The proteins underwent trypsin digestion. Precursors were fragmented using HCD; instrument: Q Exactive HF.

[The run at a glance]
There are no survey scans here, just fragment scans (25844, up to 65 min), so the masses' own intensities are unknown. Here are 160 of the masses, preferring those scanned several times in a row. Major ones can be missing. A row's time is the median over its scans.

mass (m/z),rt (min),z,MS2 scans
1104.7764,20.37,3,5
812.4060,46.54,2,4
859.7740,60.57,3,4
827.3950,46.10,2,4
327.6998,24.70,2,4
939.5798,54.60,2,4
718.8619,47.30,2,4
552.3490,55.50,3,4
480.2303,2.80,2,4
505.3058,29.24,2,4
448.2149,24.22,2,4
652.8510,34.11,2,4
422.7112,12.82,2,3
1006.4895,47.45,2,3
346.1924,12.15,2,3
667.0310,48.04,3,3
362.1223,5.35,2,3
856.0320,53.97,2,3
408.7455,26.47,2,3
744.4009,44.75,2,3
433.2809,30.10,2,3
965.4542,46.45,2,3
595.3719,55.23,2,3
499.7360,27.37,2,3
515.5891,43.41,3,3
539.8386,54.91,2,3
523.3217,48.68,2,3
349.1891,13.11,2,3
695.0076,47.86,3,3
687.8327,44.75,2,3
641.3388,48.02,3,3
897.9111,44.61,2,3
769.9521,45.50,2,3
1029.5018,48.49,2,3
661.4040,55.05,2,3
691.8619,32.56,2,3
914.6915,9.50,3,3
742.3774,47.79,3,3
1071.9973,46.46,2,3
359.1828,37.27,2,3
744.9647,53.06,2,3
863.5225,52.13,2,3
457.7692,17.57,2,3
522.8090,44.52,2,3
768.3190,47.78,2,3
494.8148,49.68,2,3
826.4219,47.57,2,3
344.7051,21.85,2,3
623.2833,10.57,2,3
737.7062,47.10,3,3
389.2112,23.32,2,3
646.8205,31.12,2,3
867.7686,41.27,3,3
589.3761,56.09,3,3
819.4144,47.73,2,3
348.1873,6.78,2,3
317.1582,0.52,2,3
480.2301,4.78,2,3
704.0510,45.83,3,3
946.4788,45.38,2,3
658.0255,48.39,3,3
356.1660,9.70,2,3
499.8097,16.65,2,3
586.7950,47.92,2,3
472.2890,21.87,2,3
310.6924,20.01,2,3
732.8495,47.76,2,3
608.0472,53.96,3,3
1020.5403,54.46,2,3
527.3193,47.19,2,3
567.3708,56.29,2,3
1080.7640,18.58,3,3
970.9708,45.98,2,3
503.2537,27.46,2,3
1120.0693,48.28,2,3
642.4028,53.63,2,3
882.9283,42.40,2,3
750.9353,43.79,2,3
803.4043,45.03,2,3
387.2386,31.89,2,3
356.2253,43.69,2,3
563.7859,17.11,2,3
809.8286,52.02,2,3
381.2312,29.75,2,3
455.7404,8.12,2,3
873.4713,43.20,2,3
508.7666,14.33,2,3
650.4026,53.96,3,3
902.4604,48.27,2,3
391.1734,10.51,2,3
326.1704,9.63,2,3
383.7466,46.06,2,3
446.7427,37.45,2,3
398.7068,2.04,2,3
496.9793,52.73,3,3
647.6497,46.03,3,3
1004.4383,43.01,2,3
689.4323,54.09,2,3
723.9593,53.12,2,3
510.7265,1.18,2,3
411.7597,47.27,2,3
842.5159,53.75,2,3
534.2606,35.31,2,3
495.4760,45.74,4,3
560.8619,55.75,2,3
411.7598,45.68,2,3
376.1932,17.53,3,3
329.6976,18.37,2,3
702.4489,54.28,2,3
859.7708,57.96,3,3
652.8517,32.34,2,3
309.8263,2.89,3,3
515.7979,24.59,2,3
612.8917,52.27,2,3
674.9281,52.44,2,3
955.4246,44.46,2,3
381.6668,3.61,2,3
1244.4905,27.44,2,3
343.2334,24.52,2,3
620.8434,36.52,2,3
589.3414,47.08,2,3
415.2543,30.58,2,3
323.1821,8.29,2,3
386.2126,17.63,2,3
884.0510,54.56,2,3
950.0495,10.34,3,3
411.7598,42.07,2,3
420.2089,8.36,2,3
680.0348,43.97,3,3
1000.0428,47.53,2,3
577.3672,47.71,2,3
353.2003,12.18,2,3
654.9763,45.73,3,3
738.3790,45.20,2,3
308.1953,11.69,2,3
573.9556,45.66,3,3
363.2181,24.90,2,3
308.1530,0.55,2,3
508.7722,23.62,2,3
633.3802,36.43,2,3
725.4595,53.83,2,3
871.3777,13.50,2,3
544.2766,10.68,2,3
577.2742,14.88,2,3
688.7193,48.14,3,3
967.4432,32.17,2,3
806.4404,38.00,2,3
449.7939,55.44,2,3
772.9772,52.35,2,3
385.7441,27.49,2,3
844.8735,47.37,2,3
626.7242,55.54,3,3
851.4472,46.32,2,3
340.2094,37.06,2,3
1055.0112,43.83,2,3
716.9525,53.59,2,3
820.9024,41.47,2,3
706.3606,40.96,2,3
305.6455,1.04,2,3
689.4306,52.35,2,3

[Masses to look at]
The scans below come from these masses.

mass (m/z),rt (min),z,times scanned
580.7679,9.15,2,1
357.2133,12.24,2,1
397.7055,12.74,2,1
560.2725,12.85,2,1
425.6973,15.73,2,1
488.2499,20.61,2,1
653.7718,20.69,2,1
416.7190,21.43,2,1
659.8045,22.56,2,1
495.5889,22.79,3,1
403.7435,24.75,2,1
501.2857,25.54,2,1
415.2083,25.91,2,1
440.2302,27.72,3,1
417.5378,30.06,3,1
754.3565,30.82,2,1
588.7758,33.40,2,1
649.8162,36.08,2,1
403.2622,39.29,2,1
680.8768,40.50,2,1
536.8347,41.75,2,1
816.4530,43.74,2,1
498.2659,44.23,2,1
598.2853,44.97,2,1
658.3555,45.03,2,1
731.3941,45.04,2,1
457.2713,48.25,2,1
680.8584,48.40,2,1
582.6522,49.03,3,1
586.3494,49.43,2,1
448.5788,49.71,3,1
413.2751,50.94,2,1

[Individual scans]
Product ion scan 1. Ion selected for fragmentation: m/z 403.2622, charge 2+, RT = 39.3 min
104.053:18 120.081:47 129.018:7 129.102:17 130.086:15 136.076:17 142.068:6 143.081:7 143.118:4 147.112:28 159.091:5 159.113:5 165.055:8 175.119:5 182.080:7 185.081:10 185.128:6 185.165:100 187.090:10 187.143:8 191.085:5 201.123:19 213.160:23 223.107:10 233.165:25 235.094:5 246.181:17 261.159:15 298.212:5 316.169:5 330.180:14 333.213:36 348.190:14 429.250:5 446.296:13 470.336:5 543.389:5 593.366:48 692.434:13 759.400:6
Annotation: {"120.08": "F immonium", "129.10": "y1-H2O+", "130.09": "y1-NH3+", "147.11": "y1+", "185.17": "a2+", "201.12": "internal IS", "213.16": "b2+", "233.17": "internal FI-CO", "246.18": "y2+", "261.16": "internal FI", "330.18": "internal FIS-H2O", "333.21": "y3+", "348.19": "internal FIS", "446.30": "y4+", "593.37": "y5+", "692.43": "y6+"}
Peptide matches:
#1 LVFISVK (confident, 99%)

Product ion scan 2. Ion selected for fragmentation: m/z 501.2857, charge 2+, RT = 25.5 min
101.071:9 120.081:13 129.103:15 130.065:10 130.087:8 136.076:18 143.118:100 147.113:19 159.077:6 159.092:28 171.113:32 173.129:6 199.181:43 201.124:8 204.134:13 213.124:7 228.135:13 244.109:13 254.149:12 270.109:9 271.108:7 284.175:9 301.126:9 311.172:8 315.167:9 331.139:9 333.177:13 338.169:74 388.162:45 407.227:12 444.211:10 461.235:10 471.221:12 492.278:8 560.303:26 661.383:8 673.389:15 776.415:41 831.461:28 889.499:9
Annotation: {"101.07": "Q immonium", "129.10": "y1-H2O+", "130.09": "y1-NH3+", "143.12": "a2+", "147.11": "y1+", "159.08": "internal GT", "171.11": "b2+", "204.13": "y2+", "228.14": "b3+", "311.17": "b4-H2O+", "315.17": "y3-H2O+", "333.18": "y3+", "407.23": "y8-H2O++", "444.21": "y4-NH3+", "461.24": "y4+", "492.28": "prec-H2O++", "560.30": "y5+", "673.39": "y6+", "831.46": "y8+"}
Peptide matches:
#1 GLGTIVQEGK (confident, 99%)

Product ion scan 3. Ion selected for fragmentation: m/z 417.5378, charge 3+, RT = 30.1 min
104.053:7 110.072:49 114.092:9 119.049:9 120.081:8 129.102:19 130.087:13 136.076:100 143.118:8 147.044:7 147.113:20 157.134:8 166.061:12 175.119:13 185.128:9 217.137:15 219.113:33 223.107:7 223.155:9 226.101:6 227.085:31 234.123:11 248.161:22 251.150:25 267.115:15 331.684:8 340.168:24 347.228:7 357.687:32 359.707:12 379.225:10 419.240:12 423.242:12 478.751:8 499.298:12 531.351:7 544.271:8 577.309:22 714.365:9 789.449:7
Annotation: {"104.05": "M immonium", "110.07": "H immonium", "120.08": "F immonium", "136.08": "Y immonium", "175.12": "y1+", "267.12": "a2+", "357.69": "y6++", "419.24": "y3+", "478.75": "y8++", "544.27": "y9++", "577.31": "y5+", "714.37": "y6+"}
Peptide matches:
#1 YMLEHGTPFR (confident, 99%)

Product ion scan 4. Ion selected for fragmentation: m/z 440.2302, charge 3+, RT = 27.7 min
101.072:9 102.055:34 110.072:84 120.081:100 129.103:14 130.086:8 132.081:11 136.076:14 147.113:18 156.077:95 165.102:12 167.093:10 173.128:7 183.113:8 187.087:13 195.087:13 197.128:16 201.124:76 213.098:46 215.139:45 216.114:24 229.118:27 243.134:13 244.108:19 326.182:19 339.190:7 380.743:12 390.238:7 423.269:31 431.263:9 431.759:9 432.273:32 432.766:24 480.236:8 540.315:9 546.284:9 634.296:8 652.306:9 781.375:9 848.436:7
Annotation: {"102.06": "E immonium", "110.07": "H immonium", "156.08": "y1+", "195.09": "y2-H2O+", "197.13": "internal TI-H2O", "201.12": "a2+", "213.10": "y2+", "215.14": "internal TI", "229.12": "b2+", "243.13": "internal EL", "326.18": "y3+", "339.19": "y6++", "480.24": "y9-H2O++", "540.32": "y5+", "848.44": "y8+"}
Peptide matches:
#1 VELENGHTILGH (confident, 99%)

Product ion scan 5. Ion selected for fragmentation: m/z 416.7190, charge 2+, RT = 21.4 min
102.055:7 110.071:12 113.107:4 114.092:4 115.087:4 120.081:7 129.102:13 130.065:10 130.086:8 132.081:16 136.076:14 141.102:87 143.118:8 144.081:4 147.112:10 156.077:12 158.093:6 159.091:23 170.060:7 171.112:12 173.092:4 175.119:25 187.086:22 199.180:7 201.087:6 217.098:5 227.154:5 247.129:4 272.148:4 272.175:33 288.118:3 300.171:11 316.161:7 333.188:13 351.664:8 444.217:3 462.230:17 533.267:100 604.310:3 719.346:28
Annotation: {"102.06": "E immonium", "158.09": "y1-NH3+", "159.09": "W immonium", "173.09": "internal AE-CO", "175.12": "y1+", "201.09": "internal AE", "272.18": "a2+", "288.12": "internal AES", "300.17": "b2+", "316.16": "y3-NH3+", "333.19": "y3+", "351.66": "y6-NH3++", "444.22": "y4-H2O+", "462.23": "y4+", "533.27": "y5+", "719.35": "y6+"}
Peptide matches:
#1 LWAESAR (confident, 98%)

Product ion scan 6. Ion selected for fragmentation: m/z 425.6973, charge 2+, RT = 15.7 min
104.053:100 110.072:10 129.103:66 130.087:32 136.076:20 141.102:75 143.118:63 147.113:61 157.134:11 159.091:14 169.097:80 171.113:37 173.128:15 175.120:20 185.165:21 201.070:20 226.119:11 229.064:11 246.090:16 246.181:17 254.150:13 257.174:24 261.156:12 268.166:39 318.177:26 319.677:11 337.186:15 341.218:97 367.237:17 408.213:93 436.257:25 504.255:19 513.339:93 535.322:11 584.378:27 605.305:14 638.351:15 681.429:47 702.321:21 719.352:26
Annotation: {"104.05": "M immonium", "129.10": "y1-H2O+", "130.09": "y1-NH3+", "147.11": "y1+", "159.09": "W immonium", "229.06": "b2-NH3+", "246.09": "b2+", "261.16": "y2+", "318.18": "y3+", "504.26": "y4+", "605.31": "y5+", "702.32": "y6-NH3+", "719.35": "y6+"}
Peptide matches:
#1 MNTWGNK (confident, 99%)

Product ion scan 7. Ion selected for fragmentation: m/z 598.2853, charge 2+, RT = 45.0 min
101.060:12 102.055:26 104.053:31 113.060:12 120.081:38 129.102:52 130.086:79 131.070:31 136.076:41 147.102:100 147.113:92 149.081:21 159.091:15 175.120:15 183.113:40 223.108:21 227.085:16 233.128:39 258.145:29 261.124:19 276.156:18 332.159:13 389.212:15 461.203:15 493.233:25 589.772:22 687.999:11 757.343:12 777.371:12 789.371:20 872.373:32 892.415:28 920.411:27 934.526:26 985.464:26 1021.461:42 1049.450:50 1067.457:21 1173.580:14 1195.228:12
Annotation: -
Peptide matches: unassigned

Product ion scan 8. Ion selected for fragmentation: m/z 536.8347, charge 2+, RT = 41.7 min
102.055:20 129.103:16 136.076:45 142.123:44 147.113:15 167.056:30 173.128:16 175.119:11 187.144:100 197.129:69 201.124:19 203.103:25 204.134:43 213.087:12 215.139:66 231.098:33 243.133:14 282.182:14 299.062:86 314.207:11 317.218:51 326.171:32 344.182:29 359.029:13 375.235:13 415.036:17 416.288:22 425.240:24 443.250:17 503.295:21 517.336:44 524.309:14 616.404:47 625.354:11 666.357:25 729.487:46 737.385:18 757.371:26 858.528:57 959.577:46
Annotation: {"102.06": "E immonium", "129.10": "y1-H2O+", "147.11": "y1+", "173.13": "internal VT-CO", "187.14": "a2+", "197.13": "b2-H2O+", "201.12": "internal VT", "203.10": "internal TE-CO", "204.13": "y2+", "213.09": "internal TE-H2O", "215.14": "b2+", "231.10": "internal TE", "243.13": "internal EL", "314.21": "internal LVT", "317.22": "y3+", "326.17": "b3-H2O+", "344.18": "b3+", "416.29": "y4+", "443.25": "internal TELV", "517.34": "y5+", "616.40": "y6+", "729.49": "y7+", "858.53": "y8+", "959.58": "y9+"}
Peptide matches:
#1 ITELVTVLGK (confident, 99%)

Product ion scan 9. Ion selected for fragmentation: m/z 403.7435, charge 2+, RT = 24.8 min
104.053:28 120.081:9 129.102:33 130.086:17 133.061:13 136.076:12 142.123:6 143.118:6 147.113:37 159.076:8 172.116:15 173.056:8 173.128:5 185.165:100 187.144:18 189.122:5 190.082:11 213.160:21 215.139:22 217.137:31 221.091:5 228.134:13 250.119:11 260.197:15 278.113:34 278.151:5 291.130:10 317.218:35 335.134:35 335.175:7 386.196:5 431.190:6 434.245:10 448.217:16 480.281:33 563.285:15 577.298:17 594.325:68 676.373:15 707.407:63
Annotation: {"129.10": "y1-H2O+", "130.09": "y1-NH3+", "136.08": "Y immonium", "147.11": "y1+", "185.17": "a2+", "213.16": "b2+", "221.09": "internal YG", "228.13": "internal LN", "250.12": "internal NY-CO", "260.20": "y2+", "278.11": "internal NY", "317.22": "y3+", "335.13": "internal NYG", "448.22": "internal LNYG", "480.28": "y4+", "577.30": "y5-NH3+", "594.33": "y5+", "707.41": "y6+"}
Peptide matches:
#1 VLNYGLK (confident, 99%)

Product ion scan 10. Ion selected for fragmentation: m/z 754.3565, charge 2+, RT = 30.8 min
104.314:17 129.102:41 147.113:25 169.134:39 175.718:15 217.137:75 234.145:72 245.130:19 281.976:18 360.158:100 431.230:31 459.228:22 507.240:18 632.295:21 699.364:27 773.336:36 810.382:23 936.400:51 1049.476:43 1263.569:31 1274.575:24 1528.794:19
Annotation: {"129.10": "y1-H2O+", "147.11": "y1+", "217.14": "a2+", "234.15": "y2+", "245.13": "b2+", "360.16": "b3+", "431.23": "a4+", "459.23": "b4+", "507.24": "y5+", "632.30": "y11++", "773.34": "y7+", "936.40": "y8+", "1049.48": "y9+", "1263.57": "y11+", "1274.58": "b11+"}
Peptide matches:
#1 IMDVLYHETGDSK (confident, 99%)

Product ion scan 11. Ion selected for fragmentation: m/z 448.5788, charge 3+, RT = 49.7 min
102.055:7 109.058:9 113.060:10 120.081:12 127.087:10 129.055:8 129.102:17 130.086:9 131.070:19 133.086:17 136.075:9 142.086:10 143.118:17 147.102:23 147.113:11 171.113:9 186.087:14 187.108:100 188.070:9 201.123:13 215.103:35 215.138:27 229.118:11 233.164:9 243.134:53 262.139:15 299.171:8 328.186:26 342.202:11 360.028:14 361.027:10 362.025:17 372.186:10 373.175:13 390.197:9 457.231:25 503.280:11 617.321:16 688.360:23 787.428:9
Annotation: {"102.06": "E immonium", "129.10": "y1-H2O+", "130.09": "y1-NH3+", "143.12": "internal VA-CO", "147.11": "y1+", "171.11": "internal VA", "186.09": "internal AN", "187.11": "a2+", "201.12": "internal EV-CO", "215.10": "b2+", "215.14": "internal LE-CO", "229.12": "internal EV", "243.13": "internal LE", "262.14": "y2+", "299.17": "internal ANL", "328.19": "b3+", "342.20": "internal VLE", "372.19": "y3-H2O+", "373.18": "y3-NH3+", "390.20": "y3+", "457.23": "b4+", "503.28": "y4+", "617.32": "y5+", "688.36": "y6+", "787.43": "y7+"}
Peptide matches:
#1 DVLEVVANLQDK isolated at M+1 (confident, 99%)

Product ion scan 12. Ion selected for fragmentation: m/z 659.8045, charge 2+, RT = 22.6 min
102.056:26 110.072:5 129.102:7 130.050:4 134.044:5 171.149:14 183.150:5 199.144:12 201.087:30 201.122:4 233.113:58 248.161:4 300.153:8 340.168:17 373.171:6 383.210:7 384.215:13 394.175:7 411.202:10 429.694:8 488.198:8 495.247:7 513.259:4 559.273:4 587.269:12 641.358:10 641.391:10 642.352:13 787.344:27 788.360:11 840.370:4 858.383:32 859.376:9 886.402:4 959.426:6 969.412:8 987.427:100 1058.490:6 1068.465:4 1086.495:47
Annotation: {"102.06": "E immonium", "134.04": "y1+", "171.15": "internal VV-CO", "199.14": "internal VV", "201.09": "internal AE", "233.11": "y2+", "300.15": "internal VAE", "373.17": "b3+", "394.18": "b7++", "429.69": "b8++", "488.20": "b4+", "559.27": "a5+", "587.27": "b5+", "787.34": "b7+", "840.37": "b8-H2O+", "858.38": "b8+", "959.43": "a9+", "969.41": "b9-H2O+", "987.43": "b9+", "1086.50": "b10+"}
Peptide matches:
#1 KDEDVAEAEVVD (confident, 99%)

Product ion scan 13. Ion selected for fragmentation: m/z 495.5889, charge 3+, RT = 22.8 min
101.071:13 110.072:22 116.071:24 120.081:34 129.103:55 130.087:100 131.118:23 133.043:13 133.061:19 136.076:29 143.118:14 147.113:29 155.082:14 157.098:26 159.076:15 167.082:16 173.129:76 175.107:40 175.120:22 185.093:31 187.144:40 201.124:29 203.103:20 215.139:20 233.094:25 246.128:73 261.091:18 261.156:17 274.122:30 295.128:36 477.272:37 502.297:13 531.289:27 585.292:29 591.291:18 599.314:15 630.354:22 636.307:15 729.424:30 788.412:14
Annotation: {"101.07": "Q immonium", "110.07": "H immonium", "129.10": "y1-H2O+", "130.09": "y1-NH3+", "133.04": "C(cam) immonium", "147.11": "y1+", "175.11": "a2+", "185.09": "b2-H2O+", "203.10": "b2+", "261.16": "y2+", "502.30": "y4+", "585.29": "y9++"}
Peptide matches:
#1 TTLC[Carbamidomethyl]IEQHQLNK (fairly confident, 85%)

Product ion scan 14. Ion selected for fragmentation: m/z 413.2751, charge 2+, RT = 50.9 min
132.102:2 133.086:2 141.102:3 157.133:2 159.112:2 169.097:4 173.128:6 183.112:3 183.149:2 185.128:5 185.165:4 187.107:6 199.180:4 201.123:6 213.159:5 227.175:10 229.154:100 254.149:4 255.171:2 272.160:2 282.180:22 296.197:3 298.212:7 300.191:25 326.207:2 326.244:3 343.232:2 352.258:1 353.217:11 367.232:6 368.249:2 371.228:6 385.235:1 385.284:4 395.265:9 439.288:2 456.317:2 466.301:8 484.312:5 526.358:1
Annotation: {"132.10": "y1+", "141.10": "internal AP-CO", "157.13": "internal LA-CO", "159.11": "internal SV-CO", "169.10": "internal AP", "173.13": "a2+", "183.11": "b2-H2O+", "185.13": "internal LA", "185.17": "internal VI-CO", "187.11": "internal SV", "199.18": "internal IL-CO", "201.12": "b2+", "213.16": "internal VI", "227.18": "internal IL", "229.15": "y2+", "282.18": "b3-H2O+", "298.21": "internal ILA", "300.19": "b3+", "326.24": "internal VIL", "395.27": "b4-H2O+", "526.36": "b5+"}
Peptide matches:
#1 ISVILAPL (confident, 98%)

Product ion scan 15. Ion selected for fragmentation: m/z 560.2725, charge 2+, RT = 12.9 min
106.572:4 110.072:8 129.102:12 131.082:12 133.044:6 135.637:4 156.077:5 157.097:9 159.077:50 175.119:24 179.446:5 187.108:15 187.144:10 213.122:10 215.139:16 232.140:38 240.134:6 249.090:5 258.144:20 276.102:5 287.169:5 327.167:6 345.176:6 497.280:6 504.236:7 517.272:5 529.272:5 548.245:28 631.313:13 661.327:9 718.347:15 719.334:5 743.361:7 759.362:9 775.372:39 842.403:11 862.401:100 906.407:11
Annotation: {"129.10": "internal GV-CO", "131.08": "a2+", "157.10": "internal GV", "159.08": "b2+", "175.12": "y1+", "187.11": "internal VS", "232.14": "y2+", "240.13": "b3-H2O+", "258.14": "b3+", "327.17": "b4-H2O+", "345.18": "b4+", "548.25": "y5+", "661.33": "y6+", "718.35": "y7+", "775.37": "y8+", "862.40": "y9+"}
Peptide matches:
#1 TGVSGGISNDGR (confident, 99%)

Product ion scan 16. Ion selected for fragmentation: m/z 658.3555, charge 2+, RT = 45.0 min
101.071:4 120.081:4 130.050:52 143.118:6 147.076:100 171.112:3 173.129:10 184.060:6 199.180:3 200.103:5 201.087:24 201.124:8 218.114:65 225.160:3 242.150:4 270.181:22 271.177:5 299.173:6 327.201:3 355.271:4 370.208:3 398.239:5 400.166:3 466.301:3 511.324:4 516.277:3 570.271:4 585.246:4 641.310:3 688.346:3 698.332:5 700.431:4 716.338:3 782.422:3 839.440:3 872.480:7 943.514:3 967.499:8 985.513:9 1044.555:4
Annotation: {"101.07": "Q immonium", "130.05": "y1-NH3+", "143.12": "internal GI-CO", "147.08": "y1+", "171.11": "internal GI", "200.10": "y2-H2O+", "201.09": "y2-NH3+", "218.11": "y2+", "242.15": "internal IGA", "270.18": "b3+", "299.17": "internal IGAG", "370.21": "y4-H2O+", "511.32": "b6+", "516.28": "y6+", "782.42": "b9-H2O+", "839.44": "b10-H2O+", "967.50": "b12-H2O+", "985.51": "b12+"}
Peptide matches:
#1 VGIIGAGTMGAGIAQ (fairly confident, 90%)

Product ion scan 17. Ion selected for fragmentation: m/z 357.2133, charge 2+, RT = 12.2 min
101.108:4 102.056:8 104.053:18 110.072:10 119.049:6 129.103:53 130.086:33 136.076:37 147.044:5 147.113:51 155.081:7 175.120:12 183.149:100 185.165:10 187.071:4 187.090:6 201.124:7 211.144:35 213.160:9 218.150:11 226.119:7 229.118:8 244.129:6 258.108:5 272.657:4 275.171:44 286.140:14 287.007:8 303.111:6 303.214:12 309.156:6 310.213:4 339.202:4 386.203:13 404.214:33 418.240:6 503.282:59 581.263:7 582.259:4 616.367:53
Annotation: {"101.11": "K immonium", "102.06": "E immonium", "129.10": "y1-H2O+", "130.09": "y1-NH3+", "147.11": "y1+", "183.15": "a2+", "185.17": "internal LV-CO", "187.07": "internal EG", "201.12": "y2-NH3+", "211.14": "b2+", "213.16": "internal LV", "218.15": "y2+", "229.12": "internal VE", "258.11": "internal EGA", "275.17": "y3+", "286.14": "internal VEG", "310.21": "b3+", "386.20": "y4-H2O+", "404.21": "y4+", "503.28": "y5+", "616.37": "y6+"}
Peptide matches:
#1 PLVEGAK (fairly confident, 90%)

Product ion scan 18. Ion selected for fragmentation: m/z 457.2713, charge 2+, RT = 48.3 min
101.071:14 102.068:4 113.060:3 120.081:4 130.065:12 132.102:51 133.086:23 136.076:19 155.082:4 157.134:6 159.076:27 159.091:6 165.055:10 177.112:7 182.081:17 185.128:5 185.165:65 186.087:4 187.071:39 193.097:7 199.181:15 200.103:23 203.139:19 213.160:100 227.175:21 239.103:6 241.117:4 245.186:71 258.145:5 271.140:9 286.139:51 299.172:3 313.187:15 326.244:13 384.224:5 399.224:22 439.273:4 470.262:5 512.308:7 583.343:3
Annotation: {"101.07": "Q immonium", "132.10": "y1+", "159.08": "a2+", "185.13": "y2-H2O+", "187.07": "b2+", "203.14": "y2+", "258.15": "a3+", "271.14": "internal AQA", "286.14": "b3+", "313.19": "y3-H2O+", "326.24": "internal VII", "384.22": "y4-H2O+", "399.22": "b4+", "512.31": "b5+", "583.34": "b6+"}
Peptide matches:
#1 DAVIIAQAL (confident, 99%)

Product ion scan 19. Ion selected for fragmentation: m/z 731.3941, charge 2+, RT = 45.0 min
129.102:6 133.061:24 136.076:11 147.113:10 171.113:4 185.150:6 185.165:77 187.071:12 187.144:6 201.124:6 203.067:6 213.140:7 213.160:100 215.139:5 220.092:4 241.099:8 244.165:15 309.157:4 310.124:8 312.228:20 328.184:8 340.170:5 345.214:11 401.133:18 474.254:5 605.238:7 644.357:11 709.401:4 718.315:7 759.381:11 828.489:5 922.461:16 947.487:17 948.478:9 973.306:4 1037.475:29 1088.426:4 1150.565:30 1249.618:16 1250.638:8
Annotation: {"129.10": "y1-H2O+", "136.08": "Y immonium", "147.11": "y1+", "171.11": "internal GI", "185.17": "a2+", "213.16": "b2+", "244.17": "y2+", "312.23": "b3+", "328.18": "y3-NH3+", "345.21": "y3+", "474.25": "y4+", "644.36": "y6+", "759.38": "y7+", "922.46": "y8+", "1037.48": "y9+", "1150.57": "y10+", "1249.62": "y11+"}
Peptide matches:
#1 VLVLDYDGIETPK (confident, 99%)

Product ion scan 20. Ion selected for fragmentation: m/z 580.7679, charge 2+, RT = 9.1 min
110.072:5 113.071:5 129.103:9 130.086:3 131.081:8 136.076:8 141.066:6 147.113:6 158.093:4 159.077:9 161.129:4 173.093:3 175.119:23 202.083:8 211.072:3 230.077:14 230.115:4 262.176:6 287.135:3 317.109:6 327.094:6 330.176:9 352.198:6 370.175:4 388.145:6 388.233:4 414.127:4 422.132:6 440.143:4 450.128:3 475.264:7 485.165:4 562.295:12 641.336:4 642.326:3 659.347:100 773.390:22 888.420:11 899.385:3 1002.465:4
Annotation: {"131.08": "a2+", "141.07": "b2-H2O+", "158.09": "y1-NH3+", "159.08": "b2+", "175.12": "y1+", "202.08": "internal SN", "230.08": "internal ND", "317.11": "internal SND", "330.18": "y6++", "388.15": "b4+", "388.23": "y3+", "475.26": "y4+", "485.17": "b5-NH3+", "562.30": "y5+", "641.34": "y6-H2O+", "642.33": "y6-NH3+", "659.35": "y6+", "773.39": "y7+", "888.42": "y8+", "1002.47": "y9+"}
Peptide matches:
#1 ASNDNPSSNVR (confident, 99%)

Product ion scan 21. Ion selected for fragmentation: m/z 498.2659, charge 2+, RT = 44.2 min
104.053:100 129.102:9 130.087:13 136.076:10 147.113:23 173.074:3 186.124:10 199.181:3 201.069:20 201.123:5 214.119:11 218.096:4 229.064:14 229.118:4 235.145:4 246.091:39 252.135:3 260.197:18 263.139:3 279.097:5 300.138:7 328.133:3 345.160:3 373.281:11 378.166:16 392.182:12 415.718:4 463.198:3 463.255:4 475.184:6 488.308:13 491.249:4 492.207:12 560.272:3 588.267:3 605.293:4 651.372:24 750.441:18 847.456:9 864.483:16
Annotation: {"104.05": "M immonium", "129.10": "y1-H2O+", "130.09": "y1-NH3+", "136.08": "Y immonium", "147.11": "y1+", "186.12": "internal NV-CO", "201.12": "internal DI-CO", "214.12": "internal NV", "218.10": "a2+", "229.06": "b2-NH3+", "229.12": "internal DI", "235.15": "internal VY-CO", "246.09": "b2+", "260.20": "y2+", "263.14": "internal VY", "279.10": "internal YD", "328.13": "b3-NH3+", "345.16": "b3+", "373.28": "y3+", "378.17": "internal VYD", "392.18": "internal YDI", "488.31": "y4+", "491.25": "internal VYDI", "492.21": "internal NVYD", "651.37": "y5+", "750.44": "y6+", "847.46": "y7-NH3+", "864.48": "y7+"}
Peptide matches:
#1 MNVYDIIK (confident, 99%)

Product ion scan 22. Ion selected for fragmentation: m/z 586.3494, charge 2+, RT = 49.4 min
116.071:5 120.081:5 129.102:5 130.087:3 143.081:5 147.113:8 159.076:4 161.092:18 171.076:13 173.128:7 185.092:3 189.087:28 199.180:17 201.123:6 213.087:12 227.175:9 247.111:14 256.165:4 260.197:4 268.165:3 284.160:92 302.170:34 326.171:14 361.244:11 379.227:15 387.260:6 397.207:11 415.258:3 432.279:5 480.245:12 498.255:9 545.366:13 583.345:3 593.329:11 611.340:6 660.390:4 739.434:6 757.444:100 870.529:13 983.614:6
Annotation: {"129.10": "y1-H2O+", "130.09": "y1-NH3+", "147.11": "y1+", "161.09": "a2+", "171.08": "b2-H2O+", "173.13": "internal SL-CO", "185.09": "internal PD-CO", "189.09": "b2+", "199.18": "internal LI-CO", "201.12": "internal SL", "213.09": "internal PD", "227.18": "internal LI", "260.20": "y2+", "284.16": "b3-H2O+", "302.17": "b3+", "326.17": "internal IPD", "361.24": "y3+", "379.23": "y7++", "387.26": "a4+", "397.21": "internal PDLA", "415.26": "b4+", "432.28": "y4+", "498.26": "internal PDLAT", "545.37": "y5+", "611.34": "internal PDLATL", "660.39": "y6+", "739.43": "y7-H2O+", "757.44": "y7+", "870.53": "y8+", "983.61": "y9+"}
Peptide matches:
#1 TSLIPDLATLK (confident, 99%)

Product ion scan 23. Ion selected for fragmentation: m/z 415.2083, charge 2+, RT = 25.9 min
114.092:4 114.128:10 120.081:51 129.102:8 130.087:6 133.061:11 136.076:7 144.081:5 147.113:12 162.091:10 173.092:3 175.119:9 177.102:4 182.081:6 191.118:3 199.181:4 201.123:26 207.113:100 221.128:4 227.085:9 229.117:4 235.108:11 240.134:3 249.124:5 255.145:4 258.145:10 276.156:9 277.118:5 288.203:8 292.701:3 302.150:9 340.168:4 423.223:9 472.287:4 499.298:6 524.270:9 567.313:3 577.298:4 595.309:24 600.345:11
Annotation: {"120.08": "F immonium", "129.10": "y1-H2O+", "130.09": "y1-NH3+", "147.11": "y1+", "173.09": "internal AT", "207.11": "a2+", "221.13": "internal TF-CO", "235.11": "b2+", "249.12": "internal TF", "258.15": "y2-H2O+", "276.16": "y2+", "277.12": "internal FE", "423.22": "y3+", "524.27": "y4+", "577.30": "y5-H2O+", "595.31": "y5+"}
Peptide matches:
#1 SFATFEK (confident, 99%)

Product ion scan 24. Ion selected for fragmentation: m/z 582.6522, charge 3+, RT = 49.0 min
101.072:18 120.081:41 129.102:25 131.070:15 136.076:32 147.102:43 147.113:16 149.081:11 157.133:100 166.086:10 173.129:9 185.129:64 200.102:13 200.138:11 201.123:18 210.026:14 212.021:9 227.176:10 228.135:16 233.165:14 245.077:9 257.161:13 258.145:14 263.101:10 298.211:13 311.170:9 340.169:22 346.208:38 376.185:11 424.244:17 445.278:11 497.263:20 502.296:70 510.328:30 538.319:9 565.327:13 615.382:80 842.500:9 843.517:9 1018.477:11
Annotation: {"101.07": "Q immonium", "120.08": "F immonium", "129.10": "y1-H2O+", "147.11": "y1+", "157.13": "a2+", "185.13": "b2+", "200.10": "internal AQ", "200.14": "internal NI-CO", "227.18": "internal IL", "228.14": "internal NI", "245.08": "internal DE", "257.16": "y2-H2O+", "258.15": "y2-NH3+", "263.10": "internal FD", "298.21": "b3+", "346.21": "y3+", "376.19": "internal LFD", "445.28": "b4+", "502.30": "y5+", "615.38": "y6+", "842.50": "y8+", "1018.48": "b9+"}
Peptide matches:
#1 AILFDESQNIIGVAQK (confident, 99%)

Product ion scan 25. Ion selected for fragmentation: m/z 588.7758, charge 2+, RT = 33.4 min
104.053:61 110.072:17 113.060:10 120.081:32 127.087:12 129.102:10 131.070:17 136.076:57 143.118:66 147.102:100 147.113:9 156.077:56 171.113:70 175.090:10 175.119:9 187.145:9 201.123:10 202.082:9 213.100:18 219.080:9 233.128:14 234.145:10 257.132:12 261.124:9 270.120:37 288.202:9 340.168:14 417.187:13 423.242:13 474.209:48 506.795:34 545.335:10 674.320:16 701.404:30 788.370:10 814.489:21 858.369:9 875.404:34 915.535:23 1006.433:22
Annotation: {"104.05": "M immonium", "110.07": "H immonium", "120.08": "F immonium", "143.12": "a2+", "156.08": "y1+", "171.11": "b2+", "201.12": "internal SL", "202.08": "internal SN", "213.10": "y2+", "219.08": "internal MS", "270.12": "y3+", "417.19": "y4+", "474.21": "y5+", "674.32": "y7+", "788.37": "y8+", "858.37": "y9-NH3+", "875.40": "y9+", "1006.43": "y10+"}
Peptide matches:
#1 VAMSNSLGFGGH (confident, 99%)

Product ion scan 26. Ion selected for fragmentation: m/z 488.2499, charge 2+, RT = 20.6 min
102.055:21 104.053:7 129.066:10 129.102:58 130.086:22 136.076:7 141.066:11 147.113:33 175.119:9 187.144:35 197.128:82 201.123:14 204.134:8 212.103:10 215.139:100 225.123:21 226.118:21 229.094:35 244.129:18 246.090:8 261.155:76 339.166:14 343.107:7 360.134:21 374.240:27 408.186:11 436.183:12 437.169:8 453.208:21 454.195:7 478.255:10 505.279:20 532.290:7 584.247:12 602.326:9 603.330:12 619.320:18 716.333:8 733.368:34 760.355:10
Annotation: {"102.06": "a1+", "104.05": "M immonium", "129.10": "y1-H2O+", "130.09": "y1-NH3+", "147.11": "y1+", "215.14": "a2+", "225.12": "b2-H2O+", "229.09": "internal NN", "244.13": "y2-NH3+", "246.09": "internal NM", "261.16": "y2+", "339.17": "b3-H2O+", "360.13": "internal NNM", "374.24": "y3+", "453.21": "b4-H2O+", "454.20": "b4-NH3+", "505.28": "y4+", "584.25": "b5-H2O+", "619.32": "y5+", "716.33": "y6-NH3+", "733.37": "y6+"}
Peptide matches:
#1 ELNNMINK (confident, 99%)

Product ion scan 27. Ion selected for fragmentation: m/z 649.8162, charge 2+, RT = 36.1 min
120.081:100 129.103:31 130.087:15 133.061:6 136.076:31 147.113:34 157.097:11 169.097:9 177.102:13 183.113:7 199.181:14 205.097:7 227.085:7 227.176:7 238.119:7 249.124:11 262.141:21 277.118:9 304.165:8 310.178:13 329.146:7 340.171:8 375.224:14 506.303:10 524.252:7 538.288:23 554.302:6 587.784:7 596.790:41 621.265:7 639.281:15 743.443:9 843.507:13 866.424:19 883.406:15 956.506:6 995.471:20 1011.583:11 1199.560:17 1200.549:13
Annotation: {"120.08": "F immonium", "129.10": "a2+", "130.09": "y1-NH3+", "136.08": "Y immonium", "147.11": "y1+", "157.10": "b2+", "177.10": "internal GF-CO", "205.10": "internal GF", "249.12": "internal FE-CO", "262.14": "y2+", "277.12": "internal FE", "304.17": "b3+", "310.18": "y5-H2O++", "329.15": "internal DNV", "375.22": "y3+", "538.29": "y4+", "866.42": "y7+", "995.47": "y8+", "1199.56": "y10+"}
Peptide matches:
#1 VGFEDNVYIDK (confident, 99%)

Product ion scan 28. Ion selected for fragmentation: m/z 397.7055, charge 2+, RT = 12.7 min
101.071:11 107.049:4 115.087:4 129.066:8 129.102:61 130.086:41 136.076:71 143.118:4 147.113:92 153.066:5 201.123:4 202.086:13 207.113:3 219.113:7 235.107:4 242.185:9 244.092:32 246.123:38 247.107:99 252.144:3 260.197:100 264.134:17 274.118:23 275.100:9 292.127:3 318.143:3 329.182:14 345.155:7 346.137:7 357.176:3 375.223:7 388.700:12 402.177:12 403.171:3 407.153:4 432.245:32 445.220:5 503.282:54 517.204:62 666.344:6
Annotation: {"101.07": "a1+", "129.07": "internal AG", "129.10": "y1-H2O+", "130.09": "y1-NH3+", "136.08": "Y immonium", "147.11": "y1+", "207.11": "internal YA-CO", "235.11": "internal YA", "242.19": "y2-H2O+", "244.09": "internal AGD", "252.14": "y5++", "260.20": "y2+", "264.13": "a2+", "274.12": "b2-H2O+", "275.10": "b2-NH3+", "292.13": "b2+", "345.16": "b3-H2O+", "346.14": "b3-NH3+", "357.18": "internal AGDI", "375.22": "y3+", "388.70": "prec-H2O++", "402.18": "b4-H2O+", "407.15": "internal YAGD", "432.25": "y4+", "503.28": "y5+", "517.20": "b5-H2O+", "666.34": "y6+"}
Peptide matches:
#1 QYAGDIK (confident, 99%)

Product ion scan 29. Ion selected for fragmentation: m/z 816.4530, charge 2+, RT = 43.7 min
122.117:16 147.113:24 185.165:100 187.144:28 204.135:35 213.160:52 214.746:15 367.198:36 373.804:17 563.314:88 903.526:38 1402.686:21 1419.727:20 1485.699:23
Annotation: {"147.11": "y1+", "185.17": "a2+", "204.14": "y2+", "213.16": "b2+", "367.20": "y3+", "563.31": "y5+", "903.53": "y8+", "1419.73": "y13+"}
Peptide matches:
#1 IVSNSEVLNLPVYGK (fairly confident, 90%)

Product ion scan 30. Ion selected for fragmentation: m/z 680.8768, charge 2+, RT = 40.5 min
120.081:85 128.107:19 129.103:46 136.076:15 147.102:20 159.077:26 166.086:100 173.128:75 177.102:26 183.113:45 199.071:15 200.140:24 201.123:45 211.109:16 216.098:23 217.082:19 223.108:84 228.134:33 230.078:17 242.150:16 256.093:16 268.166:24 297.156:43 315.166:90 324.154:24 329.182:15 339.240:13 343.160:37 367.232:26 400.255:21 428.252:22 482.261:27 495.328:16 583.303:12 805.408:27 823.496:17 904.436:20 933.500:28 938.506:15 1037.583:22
Annotation: {"120.08": "F immonium", "159.08": "internal TG", "166.09": "y1+", "173.13": "a2+", "183.11": "b2-H2O+", "199.07": "internal DT-H2O", "200.14": "internal NI-CO", "201.12": "b2+", "216.10": "internal TN", "217.08": "internal DT", "223.11": "y2+", "228.13": "internal NI", "268.17": "internal PGL", "297.16": "b3-H2O+", "315.17": "b3+", "324.15": "y3+", "329.18": "internal TNI", "339.24": "internal IKP", "367.23": "internal PGLV", "400.26": "a4+", "428.25": "b4+", "482.26": "internal PGLVD", "583.30": "internal PGLVDT", "805.41": "y8+", "823.50": "b8+", "933.50": "y9+", "1037.58": "b10+"}
Peptide matches:
#1 VTNIKPGLVDTGF (confident, 99%)

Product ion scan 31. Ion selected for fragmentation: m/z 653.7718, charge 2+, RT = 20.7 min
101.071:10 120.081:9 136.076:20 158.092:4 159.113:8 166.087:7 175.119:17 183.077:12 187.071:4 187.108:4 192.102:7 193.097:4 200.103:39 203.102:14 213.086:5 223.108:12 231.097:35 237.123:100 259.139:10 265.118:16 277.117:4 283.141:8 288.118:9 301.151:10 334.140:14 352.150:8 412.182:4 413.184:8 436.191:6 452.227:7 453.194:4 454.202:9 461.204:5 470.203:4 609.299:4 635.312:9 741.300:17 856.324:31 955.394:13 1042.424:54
Annotation: {"136.08": "Y immonium", "158.09": "y1-NH3+", "159.11": "internal SV-CO", "175.12": "y1+", "187.11": "internal SV", "237.12": "a2+", "265.12": "b2+", "334.14": "b3-H2O+", "352.15": "b3+", "452.23": "y3+", "741.30": "y5+", "856.32": "y6+", "955.39": "y7+", "1042.42": "y8+"}
Peptide matches:
#1 TYSVDC[Carbamidomethyl]EYNR (confident, 99%)

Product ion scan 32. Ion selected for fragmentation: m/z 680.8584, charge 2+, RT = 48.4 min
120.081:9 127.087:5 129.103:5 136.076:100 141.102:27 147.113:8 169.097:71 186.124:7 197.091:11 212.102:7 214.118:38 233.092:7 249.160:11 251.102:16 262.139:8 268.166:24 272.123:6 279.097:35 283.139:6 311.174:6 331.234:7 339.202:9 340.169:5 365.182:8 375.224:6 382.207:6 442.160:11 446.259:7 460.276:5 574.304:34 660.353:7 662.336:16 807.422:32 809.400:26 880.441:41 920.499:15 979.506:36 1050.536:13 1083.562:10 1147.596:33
Annotation: {"120.08": "F immonium", "129.10": "y1-H2O+", "141.10": "internal PA-CO", "147.11": "y1+", "169.10": "internal PA", "186.12": "a2+", "197.09": "b2-NH3+", "212.10": "internal NP", "214.12": "b2+", "262.14": "y2+", "268.17": "internal PAV", "283.14": "internal NPA", "311.17": "b3+", "339.20": "internal PAVA", "365.18": "b4-NH3+", "375.22": "y3+", "382.21": "b4+", "446.26": "y4+", "574.30": "y11++", "662.34": "y6+", "809.40": "y7+", "880.44": "y8+", "979.51": "y9+", "1050.54": "y10+", "1147.60": "y11+"}
Peptide matches:
#1 VNPAVAFSEALDK (confident, 99%)

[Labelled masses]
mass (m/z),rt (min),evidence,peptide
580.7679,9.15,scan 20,ASNDNPSSNVR
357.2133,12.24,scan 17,PLVEGAK
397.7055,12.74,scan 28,QYAGDIK
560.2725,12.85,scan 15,TGVSGGISNDGR
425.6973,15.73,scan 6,MNTWGNK
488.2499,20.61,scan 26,ELNNMINK
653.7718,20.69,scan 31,TYSVDC[Carbamidomethyl]EYNR
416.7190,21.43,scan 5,LWAESAR
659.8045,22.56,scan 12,KDEDVAEAEVVD
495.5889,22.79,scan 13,TTLC[Carbamidomethyl]IEQHQLNK
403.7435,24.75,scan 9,VLNYGLK
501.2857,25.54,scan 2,GLGTIVQEGK
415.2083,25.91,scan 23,SFATFEK
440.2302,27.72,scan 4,VELENGHTILGH
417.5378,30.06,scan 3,YMLEHGTPFR
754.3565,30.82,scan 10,IMDVLYHETGDSK
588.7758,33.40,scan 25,VAMSNSLGFGGH
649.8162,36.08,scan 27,VGFEDNVYIDK
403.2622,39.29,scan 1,LVFISVK
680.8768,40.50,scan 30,VTNIKPGLVDTGF
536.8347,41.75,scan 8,ITELVTVLGK
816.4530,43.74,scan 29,IVSNSEVLNLPVYGK
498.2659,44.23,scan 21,MNVYDIIK
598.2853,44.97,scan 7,unlabelled
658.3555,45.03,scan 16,VGIIGAGTMGAGIAQ
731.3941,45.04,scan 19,VLVLDYDGIETPK
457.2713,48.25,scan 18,DAVIIAQAL
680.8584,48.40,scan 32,VNPAVAFSEALDK
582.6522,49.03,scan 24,AILFDESQNIIGVAQK
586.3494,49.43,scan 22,TSLIPDLATLK
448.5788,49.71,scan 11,DVLEVVANLQDK isolated at M+1
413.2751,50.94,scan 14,ISVILAPL